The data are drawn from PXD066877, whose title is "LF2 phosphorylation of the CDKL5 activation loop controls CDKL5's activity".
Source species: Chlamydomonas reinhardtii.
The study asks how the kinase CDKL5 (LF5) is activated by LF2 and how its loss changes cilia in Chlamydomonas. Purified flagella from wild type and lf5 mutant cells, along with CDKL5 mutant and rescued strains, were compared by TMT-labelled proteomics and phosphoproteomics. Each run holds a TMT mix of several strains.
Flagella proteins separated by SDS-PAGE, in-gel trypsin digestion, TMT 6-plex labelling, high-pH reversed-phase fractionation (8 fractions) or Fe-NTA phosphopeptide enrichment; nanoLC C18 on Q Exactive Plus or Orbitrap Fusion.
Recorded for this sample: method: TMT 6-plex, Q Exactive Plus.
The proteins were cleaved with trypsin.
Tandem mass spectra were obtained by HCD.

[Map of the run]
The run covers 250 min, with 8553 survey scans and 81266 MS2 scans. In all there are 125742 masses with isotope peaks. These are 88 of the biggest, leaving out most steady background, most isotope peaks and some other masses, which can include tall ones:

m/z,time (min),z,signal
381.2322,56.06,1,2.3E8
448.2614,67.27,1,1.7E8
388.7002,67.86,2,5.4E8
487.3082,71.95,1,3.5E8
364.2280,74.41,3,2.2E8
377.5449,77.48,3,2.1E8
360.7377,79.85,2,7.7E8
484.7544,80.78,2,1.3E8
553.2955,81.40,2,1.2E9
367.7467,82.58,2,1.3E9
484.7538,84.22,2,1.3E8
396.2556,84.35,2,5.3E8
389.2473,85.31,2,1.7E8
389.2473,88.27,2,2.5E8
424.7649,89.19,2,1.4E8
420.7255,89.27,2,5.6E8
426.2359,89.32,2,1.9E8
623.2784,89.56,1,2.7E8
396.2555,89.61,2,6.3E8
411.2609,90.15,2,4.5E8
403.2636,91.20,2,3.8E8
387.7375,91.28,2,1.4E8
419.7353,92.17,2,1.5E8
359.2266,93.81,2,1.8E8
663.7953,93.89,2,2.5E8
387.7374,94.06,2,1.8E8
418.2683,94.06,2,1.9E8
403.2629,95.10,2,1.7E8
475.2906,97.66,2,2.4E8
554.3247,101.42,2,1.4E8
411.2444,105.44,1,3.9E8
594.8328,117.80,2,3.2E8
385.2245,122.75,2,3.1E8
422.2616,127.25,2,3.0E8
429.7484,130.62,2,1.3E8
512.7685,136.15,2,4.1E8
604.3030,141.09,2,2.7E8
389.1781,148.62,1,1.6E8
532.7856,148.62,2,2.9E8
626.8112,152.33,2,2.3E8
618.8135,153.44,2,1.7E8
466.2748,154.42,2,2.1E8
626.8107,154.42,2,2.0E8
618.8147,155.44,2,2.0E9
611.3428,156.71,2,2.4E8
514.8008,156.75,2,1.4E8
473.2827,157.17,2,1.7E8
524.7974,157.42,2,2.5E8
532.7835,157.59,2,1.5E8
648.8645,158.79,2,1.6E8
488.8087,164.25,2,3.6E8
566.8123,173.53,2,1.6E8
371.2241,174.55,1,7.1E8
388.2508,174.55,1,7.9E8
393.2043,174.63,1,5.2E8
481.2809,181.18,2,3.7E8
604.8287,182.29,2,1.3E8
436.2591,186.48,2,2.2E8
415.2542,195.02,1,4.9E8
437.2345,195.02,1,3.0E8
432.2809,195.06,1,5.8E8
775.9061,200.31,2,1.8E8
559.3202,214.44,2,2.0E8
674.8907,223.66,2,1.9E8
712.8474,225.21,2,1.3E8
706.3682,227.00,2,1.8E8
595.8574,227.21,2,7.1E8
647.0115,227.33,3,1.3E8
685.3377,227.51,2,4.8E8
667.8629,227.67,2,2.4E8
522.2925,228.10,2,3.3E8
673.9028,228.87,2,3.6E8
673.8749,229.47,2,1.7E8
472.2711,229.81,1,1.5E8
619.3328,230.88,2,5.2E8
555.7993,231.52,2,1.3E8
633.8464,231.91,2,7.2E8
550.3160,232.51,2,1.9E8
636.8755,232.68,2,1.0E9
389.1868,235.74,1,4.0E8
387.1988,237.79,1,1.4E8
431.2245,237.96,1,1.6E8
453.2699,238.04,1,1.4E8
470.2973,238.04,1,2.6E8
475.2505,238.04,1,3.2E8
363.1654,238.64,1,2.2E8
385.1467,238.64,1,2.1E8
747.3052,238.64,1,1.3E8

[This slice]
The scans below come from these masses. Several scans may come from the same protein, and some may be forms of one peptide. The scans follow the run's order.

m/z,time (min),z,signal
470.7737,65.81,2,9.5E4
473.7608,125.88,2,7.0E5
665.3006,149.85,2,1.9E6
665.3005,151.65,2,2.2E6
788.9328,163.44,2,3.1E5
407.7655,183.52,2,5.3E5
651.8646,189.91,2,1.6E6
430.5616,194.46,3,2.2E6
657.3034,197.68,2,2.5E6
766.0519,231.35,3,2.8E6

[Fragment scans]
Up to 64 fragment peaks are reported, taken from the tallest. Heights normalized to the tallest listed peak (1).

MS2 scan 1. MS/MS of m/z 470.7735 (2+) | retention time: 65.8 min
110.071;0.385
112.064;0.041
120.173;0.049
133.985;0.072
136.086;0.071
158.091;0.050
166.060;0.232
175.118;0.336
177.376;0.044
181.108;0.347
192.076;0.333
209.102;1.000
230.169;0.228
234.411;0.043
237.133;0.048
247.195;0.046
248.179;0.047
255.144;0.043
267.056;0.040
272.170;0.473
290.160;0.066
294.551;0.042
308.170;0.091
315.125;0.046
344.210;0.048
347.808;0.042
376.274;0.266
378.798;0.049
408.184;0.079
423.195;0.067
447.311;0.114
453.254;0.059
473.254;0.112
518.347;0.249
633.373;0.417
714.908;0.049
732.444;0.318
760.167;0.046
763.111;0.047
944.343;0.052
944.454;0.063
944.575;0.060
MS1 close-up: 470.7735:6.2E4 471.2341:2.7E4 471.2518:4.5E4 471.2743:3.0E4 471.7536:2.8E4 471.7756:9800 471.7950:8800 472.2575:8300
Match: AHVDAAK(+229.16)
Assignment confidence: 0.99
Fragment assignments: 376.274 y1+, 447.311 y2+, 518.347 y3+, 633.373 y4+, 732.444 y5+, 209.102 b2+, 308.170 b3+, 423.195 b4+, 290.160 b3-H2O+, 181.108 a2+, 237.133 int HV, 110.071 immonium H, 230.169 tag ion

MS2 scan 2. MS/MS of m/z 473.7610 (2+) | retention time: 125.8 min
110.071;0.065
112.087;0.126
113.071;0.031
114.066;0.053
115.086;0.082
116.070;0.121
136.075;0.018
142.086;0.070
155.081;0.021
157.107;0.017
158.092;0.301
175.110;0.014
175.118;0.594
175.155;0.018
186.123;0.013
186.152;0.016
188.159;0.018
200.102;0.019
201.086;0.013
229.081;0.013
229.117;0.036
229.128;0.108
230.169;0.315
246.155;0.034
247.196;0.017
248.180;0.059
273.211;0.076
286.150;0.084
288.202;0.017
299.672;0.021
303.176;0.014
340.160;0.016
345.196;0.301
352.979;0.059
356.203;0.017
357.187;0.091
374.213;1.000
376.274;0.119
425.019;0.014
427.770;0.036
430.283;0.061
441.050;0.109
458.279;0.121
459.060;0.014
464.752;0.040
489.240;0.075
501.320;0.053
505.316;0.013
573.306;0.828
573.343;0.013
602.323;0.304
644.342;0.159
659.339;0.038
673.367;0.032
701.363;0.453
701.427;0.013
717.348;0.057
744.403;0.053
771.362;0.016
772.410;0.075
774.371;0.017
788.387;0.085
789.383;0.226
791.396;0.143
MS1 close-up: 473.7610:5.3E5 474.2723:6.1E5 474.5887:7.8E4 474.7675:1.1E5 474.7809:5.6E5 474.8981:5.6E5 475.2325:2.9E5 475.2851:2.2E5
Match: (+229.16)-DLDAGAR
Assignment confidence: 0.99
Fragment assignments: 175.118 y1+, 246.155 y2+, 303.176 y3+, 374.213 y4+, 489.240 y5+, 602.323 y6+, 345.196 b1+, 458.279 b2+, 573.306 b3+, 644.342 b4+, 701.363 b5+, 157.107 y1-H2O+, 158.092 y1-NH3+, 229.128 y2-NH3+, 286.150 y3-NH3+, 356.203 y4-H2O+, 357.187 y4-NH3+, 430.283 a2+, 673.367 a5+, 464.752 precursor-H2O++, 200.102 int AGA, 229.117 int LD, 112.087 immonium R-NH3, 230.169 tag ion

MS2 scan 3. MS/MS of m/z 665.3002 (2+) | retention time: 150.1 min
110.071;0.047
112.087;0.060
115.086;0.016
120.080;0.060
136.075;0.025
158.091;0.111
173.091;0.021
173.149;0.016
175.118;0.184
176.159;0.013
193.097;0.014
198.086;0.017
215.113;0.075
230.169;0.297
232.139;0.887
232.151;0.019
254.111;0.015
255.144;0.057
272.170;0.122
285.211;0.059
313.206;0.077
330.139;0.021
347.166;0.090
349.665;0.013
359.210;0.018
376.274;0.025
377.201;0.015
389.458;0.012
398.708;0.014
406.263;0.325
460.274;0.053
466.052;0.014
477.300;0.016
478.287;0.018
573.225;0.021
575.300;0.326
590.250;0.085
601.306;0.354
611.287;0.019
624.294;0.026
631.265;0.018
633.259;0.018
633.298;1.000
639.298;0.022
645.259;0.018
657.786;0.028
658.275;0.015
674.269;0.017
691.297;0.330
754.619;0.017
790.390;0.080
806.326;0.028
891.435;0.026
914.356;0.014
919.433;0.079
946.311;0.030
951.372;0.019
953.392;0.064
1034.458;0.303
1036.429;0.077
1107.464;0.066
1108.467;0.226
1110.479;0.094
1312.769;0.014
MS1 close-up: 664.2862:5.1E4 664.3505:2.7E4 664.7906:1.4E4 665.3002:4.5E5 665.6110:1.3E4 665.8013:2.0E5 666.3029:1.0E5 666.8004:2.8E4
Match: (+229.16)-M(+15.99)FDTNEDGR
Assignment confidence: 0.99
Fragment assignments: 175.118 y1+, 232.139 y2+, 347.166 y3+, 590.250 y5+, 691.297 y6+, 806.326 y7+, 953.392 y8+, 377.201 b1+, 639.298 b3+, 158.091 y1-NH3+, 215.113 y2-NH3+, 330.139 y3-NH3+, 573.225 y5-NH3+, 674.269 y6-NH3+, 460.274 b2-CH4SO+, 575.300 b3-CH4SO+, 790.390 b5-CH4SO+, 919.433 b6-CH4SO+, 1034.458 b7-CH4SO+, 633.298 precursor-CH4SO++, 112.087 immonium R-NH3, 120.080 immonium F, 230.169 tag ion

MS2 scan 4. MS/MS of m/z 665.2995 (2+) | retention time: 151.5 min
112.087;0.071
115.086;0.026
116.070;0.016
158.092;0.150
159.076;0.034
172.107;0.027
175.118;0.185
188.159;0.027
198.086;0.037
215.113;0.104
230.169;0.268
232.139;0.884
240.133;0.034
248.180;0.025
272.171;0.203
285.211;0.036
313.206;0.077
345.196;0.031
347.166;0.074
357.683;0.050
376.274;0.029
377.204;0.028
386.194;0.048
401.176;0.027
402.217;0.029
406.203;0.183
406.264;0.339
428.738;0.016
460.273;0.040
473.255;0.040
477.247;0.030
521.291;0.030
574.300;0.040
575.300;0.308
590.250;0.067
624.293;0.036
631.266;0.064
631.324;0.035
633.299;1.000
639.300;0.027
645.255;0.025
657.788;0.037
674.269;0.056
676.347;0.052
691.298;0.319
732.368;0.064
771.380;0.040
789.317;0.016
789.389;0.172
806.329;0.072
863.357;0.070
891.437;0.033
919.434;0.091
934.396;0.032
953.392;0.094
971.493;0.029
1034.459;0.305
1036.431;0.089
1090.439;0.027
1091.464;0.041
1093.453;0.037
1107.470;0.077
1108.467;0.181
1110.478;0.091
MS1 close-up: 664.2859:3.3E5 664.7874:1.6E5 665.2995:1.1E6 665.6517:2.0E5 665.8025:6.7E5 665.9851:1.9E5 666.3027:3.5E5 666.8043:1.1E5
The same precursor as scan 3. Shared peaks include scan 3's b3+, y1+, y2+, y3+, y5+, y6+, y7+ and y8+.
Match: (+229.16)-M(+15.99)FDTNEDGR
Assignment confidence: 0.99
Fragment assignments: 175.118 y1+, 232.139 y2+, 347.166 y3+, 590.250 y5+, 691.298 y6+, 806.329 y7+, 953.392 y8+, 377.204 b1+, 639.300 b3+, 158.092 y1-NH3+, 215.113 y2-NH3+, 674.269 y6-NH3+, 460.273 b2-CH4SO+, 575.300 b3-CH4SO+, 676.347 b4-CH4SO+, 919.434 b6-CH4SO+, 1034.459 b7-CH4SO+, 633.299 precursor-CH4SO++, 112.087 immonium R-NH3, 230.169 tag ion

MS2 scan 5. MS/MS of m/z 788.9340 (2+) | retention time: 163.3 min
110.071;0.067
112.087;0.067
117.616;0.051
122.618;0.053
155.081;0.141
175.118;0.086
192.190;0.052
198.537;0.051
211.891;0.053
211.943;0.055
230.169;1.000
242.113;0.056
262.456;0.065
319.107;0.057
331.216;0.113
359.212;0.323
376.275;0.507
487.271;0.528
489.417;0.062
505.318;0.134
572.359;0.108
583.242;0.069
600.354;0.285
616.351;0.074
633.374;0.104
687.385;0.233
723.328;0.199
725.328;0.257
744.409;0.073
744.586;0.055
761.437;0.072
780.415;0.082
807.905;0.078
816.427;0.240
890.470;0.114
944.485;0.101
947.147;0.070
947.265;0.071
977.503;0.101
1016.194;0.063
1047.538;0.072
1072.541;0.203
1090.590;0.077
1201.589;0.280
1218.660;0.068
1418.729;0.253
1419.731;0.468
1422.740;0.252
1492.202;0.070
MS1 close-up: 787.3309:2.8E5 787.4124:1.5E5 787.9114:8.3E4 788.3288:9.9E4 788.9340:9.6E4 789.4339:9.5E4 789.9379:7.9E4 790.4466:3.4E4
Match: (+229.16)-EQLSEQQEK(+229.16)
Assignment confidence: 0.99
Fragment assignments: 376.275 y1+, 505.318 y2+, 633.374 y3+, 761.437 y4+, 890.470 y5+, 977.503 y6+, 1090.590 y7+, 1218.660 y8+, 359.212 b1+, 487.271 b2+, 600.354 b3+, 687.385 b4+, 816.427 b5+, 944.485 b6+, 1072.541 b7+, 1201.589 b8+, 616.351 y3-NH3+, 744.409 y4-NH3+, 331.216 a1+, 572.359 a3+, 780.415 precursor-NH3++, 230.169 tag ion

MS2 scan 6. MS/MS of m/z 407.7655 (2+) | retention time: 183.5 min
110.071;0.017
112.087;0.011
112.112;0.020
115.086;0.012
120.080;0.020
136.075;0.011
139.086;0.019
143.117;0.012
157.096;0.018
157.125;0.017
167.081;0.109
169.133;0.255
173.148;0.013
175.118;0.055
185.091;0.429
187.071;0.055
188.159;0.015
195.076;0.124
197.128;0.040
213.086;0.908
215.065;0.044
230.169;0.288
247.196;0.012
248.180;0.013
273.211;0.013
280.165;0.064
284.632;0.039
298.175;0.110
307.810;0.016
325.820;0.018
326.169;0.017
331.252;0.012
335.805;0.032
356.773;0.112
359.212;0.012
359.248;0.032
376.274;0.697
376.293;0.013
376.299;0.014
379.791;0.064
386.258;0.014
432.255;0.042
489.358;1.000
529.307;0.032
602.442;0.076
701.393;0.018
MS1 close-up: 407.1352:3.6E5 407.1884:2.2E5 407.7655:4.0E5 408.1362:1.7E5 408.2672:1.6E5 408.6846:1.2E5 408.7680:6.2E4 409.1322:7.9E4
Match: unidentified

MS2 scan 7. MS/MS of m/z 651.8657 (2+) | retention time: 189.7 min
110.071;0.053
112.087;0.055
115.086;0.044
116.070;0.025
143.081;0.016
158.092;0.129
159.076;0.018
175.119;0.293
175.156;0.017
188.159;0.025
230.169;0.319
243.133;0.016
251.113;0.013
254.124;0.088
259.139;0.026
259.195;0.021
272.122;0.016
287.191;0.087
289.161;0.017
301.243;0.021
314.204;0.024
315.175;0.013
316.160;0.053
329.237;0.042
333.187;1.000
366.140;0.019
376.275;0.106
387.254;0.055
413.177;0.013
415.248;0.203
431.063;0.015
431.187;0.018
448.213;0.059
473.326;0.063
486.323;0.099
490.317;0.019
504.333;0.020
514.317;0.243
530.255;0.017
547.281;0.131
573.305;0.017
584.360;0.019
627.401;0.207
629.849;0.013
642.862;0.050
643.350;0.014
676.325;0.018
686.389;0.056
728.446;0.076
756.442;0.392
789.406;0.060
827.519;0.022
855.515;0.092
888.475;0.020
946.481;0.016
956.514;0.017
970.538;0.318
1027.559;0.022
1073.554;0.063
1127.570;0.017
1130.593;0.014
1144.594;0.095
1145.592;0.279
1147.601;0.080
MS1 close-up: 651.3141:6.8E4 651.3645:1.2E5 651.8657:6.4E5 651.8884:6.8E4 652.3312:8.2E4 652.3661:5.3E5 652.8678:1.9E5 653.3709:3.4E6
Match: (+229.16)-GQVLEVDGTR
Assignment confidence: 0.99
Fragment assignments: 175.119 y1+, 333.187 y3+, 448.213 y4+, 547.281 y5+, 676.325 y6+, 789.406 y7+, 888.475 y8+, 287.191 b1+, 415.248 b2+, 514.317 b3+, 627.401 b4+, 756.442 b5+, 855.515 b6+, 970.538 b7+, 1027.559 b8+, 158.092 y1-NH3+, 259.139 y2-NH3+, 315.175 y3-H2O+, 316.160 y3-NH3+, 431.187 y4-NH3+, 530.255 y5-NH3+, 259.195 a1+, 387.254 a2+, 486.323 a3+, 728.446 a5+, 827.519 a6+, 642.862 precursor-H2O++, 643.350 precursor-NH3++, 159.076 int GT, 243.133 int LE, 272.122 int VDG, 112.087 immonium R-NH3, 230.169 tag ion

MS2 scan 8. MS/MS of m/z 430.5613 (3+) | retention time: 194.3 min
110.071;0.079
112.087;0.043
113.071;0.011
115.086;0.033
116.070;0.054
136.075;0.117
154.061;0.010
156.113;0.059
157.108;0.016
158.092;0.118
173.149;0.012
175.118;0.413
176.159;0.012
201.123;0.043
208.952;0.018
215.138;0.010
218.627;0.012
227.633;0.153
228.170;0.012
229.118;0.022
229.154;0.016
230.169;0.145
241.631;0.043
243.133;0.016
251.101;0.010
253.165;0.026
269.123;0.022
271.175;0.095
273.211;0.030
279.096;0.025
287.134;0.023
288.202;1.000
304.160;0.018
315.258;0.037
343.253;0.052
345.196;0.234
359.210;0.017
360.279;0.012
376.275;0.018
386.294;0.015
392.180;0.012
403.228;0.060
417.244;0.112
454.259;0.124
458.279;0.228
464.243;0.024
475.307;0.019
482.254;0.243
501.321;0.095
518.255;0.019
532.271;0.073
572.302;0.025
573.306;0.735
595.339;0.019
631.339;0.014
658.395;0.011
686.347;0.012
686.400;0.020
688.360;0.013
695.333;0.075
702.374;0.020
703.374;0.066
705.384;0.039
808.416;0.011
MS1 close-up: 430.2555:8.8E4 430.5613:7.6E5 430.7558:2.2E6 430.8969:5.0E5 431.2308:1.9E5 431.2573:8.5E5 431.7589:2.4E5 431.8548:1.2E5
Match: (+229.16)-DHLYDLER
Assignment confidence: 0.99
Fragment assignments: 175.118 y1+, 304.160 y2+, 417.244 y3+, 532.271 y4+, 695.333 y5+, 808.416 y6+, 345.196 b1+, 482.254 b2+, 241.631 b2++, 595.339 b3+, 157.108 y1-H2O+, 158.092 y1-NH3+, 287.134 y2-NH3+, 464.243 b2-H2O+, 454.259 a2+, 392.180 int LYD, 110.071 immonium H, 112.087 immonium R-NH3, 136.075 immonium Y, 230.169 tag ion

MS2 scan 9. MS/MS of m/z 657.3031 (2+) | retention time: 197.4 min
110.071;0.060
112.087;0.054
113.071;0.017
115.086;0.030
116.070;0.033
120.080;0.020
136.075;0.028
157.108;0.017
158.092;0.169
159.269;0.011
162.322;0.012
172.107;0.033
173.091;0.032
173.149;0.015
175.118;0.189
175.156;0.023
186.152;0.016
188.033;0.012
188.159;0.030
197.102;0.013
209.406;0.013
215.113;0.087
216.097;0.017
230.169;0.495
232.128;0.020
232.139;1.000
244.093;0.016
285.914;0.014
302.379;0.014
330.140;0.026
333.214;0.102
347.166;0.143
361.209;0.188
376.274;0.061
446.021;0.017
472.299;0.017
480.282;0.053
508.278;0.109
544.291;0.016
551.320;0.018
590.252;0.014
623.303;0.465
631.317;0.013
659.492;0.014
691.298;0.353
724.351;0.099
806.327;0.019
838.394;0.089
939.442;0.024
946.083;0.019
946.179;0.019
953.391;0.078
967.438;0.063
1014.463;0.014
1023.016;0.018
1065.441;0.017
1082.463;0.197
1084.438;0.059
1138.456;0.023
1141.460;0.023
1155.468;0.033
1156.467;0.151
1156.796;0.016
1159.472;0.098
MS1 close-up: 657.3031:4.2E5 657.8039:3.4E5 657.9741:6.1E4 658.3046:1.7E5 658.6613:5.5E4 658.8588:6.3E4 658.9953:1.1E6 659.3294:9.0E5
Against scan 4, the neutral mass is about 15.99 Da lighter. Recurring here: that scan's y1+, y2+, y3+, y5+, y6+, y7+ and y8+. Moved by the same mass: that scan's b1+ to 361.209, b3+ to 623.303.
Match: (+229.16)-MFDTNEDGR
Assignment confidence: 0.99
Fragment assignments: 175.118 y1+, 232.139 y2+, 347.166 y3+, 590.252 y5+, 691.298 y6+, 806.327 y7+, 953.391 y8+, 361.209 b1+, 508.278 b2+, 623.303 b3+, 724.351 b4+, 838.394 b5+, 967.438 b6+, 1082.463 b7+, 157.108 y1-H2O+, 158.092 y1-NH3+, 215.113 y2-NH3+, 330.140 y3-NH3+, 1065.441 b7-NH3+, 333.214 a1+, 480.282 a2+, 939.442 a6+, 216.097 int TN, 244.093 int NE, 112.087 immonium R-NH3, 120.080 immonium F, 230.169 tag ion

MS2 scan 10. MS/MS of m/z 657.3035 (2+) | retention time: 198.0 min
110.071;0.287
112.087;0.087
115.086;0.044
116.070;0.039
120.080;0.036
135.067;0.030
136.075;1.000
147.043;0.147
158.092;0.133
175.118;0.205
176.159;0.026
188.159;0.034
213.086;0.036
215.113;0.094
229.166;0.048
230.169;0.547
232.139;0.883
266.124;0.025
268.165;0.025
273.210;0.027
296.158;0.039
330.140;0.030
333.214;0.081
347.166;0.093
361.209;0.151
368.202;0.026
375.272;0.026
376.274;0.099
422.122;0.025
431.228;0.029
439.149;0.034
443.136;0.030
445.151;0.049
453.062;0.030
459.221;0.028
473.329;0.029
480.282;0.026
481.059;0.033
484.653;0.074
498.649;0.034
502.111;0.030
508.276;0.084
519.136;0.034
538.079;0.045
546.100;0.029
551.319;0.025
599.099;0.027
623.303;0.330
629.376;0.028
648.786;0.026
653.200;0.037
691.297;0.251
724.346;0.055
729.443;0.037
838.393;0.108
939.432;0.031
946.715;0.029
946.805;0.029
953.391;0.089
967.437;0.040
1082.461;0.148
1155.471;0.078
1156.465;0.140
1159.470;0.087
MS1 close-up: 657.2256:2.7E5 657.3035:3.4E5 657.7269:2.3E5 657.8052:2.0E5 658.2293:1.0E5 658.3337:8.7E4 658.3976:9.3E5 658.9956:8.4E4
The same precursor as scan 9. Recurring here: that scan's b5+, b6+, b7+, y1+, y2+, y3+, y6+ and y8+.
Match: (+229.16)-MFDTNEDGR
Assignment confidence: 0.99
Fragment assignments: 175.118 y1+, 232.139 y2+, 347.166 y3+, 691.297 y6+, 953.391 y8+, 361.209 b1+, 508.276 b2+, 623.303 b3+, 724.346 b4+, 838.393 b5+, 967.437 b6+, 1082.461 b7+, 158.092 y1-NH3+, 215.113 y2-NH3+, 330.140 y3-NH3+, 333.214 a1+, 480.282 a2+, 648.786 precursor-NH3++, 112.087 immonium R-NH3, 120.080 immonium F, 230.169 tag ion

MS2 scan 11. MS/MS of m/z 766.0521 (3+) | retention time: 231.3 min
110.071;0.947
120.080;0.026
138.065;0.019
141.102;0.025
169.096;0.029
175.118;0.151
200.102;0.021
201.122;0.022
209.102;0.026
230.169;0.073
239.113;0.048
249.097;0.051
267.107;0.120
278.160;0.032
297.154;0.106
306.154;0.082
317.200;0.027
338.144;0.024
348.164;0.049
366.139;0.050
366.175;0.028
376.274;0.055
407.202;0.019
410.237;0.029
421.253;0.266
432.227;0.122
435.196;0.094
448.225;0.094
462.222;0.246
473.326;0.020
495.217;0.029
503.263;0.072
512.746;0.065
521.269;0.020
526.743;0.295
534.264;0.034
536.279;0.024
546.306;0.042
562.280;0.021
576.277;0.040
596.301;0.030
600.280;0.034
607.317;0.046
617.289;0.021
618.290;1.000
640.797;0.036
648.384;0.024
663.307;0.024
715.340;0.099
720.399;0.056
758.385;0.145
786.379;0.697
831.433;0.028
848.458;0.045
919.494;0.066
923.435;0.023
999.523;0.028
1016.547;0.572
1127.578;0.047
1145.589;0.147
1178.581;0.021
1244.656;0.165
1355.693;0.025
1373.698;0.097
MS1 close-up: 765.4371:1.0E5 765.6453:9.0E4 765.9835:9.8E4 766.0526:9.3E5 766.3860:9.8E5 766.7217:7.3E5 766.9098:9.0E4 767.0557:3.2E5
Match: (+229.16)-SDADPAHEVEPAQLADFVR
Assignment confidence: 0.99
Fragment assignments: 175.118 y1+, 421.253 y3+, 536.279 y4+, 607.317 y5+, 720.399 y6+, 848.458 y7+, 919.494 y8+, 1016.547 y9+, 1145.589 y10+, 1244.656 y11+, 1373.698 y12+, 317.200 b1+, 432.227 b2+, 503.263 b3+, 618.290 b4+, 715.340 b5+, 786.379 b6+, 923.435 b7+, 462.222 b7++, 526.743 b8++, 576.277 b9++, 640.797 b10++, 831.433 y7-NH3+, 999.523 y9-NH3+, 1127.578 y10-H2O+, 1355.693 y12-H2O+, 600.280 b4-H2O+, 758.385 a6+, 141.102 int PA-CO, 169.096 int PA, 200.102 int AQ, 209.102 int AH, 239.113 int HE-CO, 249.097 int HE-H2O, 267.107 int HE, 297.154 int PAQ, 306.154 int PAH, 338.144 int AHE, 348.164 int HEV-H2O, 366.175 int HEV, 410.237 int PAQL, 435.196 int PAHE, 495.217 int HEVE, 534.264 int PAHEV, 596.301 int PAQLAD, 663.307 int PAHEVE, 110.071 immonium H, 120.080 immonium F, 230.169 tag ion

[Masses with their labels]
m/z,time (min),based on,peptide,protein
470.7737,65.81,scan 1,AHVDAAK(+229.16),Vacuolar proton pump subunit B (A8IA45)
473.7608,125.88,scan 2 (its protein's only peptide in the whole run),(+229.16)-DLDAGAR,Cyclic nucleotide-binding domain-containing protein (A0A2K3CPD1) (rests on one peptide)
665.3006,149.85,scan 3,(+229.16)-M(+15.99)FDTNEDGR,Uncharacterized protein (A0A2K3CQ70)
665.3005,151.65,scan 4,(+229.16)-M(+15.99)FDTNEDGR,Uncharacterized protein (A0A2K3CQ70)
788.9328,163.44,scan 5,(+229.16)-EQLSEQQEK(+229.16),Peptidase M3A/M3B catalytic domain-containing protein (A0A2K3E673)
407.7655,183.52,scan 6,unassigned,-
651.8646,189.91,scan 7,(+229.16)-GQVLEVDGTR,Vacuolar proton pump subunit B (A8IA45)
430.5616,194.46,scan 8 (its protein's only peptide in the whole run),(+229.16)-DHLYDLER,Metal-dependent protein hydrolase (A0A2K3E3H5) (rests on one peptide)
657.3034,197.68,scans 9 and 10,(+229.16)-MFDTNEDGR,Uncharacterized protein (A0A2K3CQ70)
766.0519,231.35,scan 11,(+229.16)-SDADPAHEVEPAQLADFVR,Uncharacterized protein (A0A2K3CQ70)

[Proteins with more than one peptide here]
- Scans 1 and 7: 2 peptides of Vacuolar proton pump subunit B (CHLRE_02g076350v5, A8IA45). These scans cover residues 14-20 and 68-77 of its 504 residues.
- Scans 3, 4, 9, 10 and 11: 2 peptides of Uncharacterized protein (CHLRE_17g718750v5, A0A2K3CQ70). These scans cover residues 147-155 and 490-508 of its 673 residues.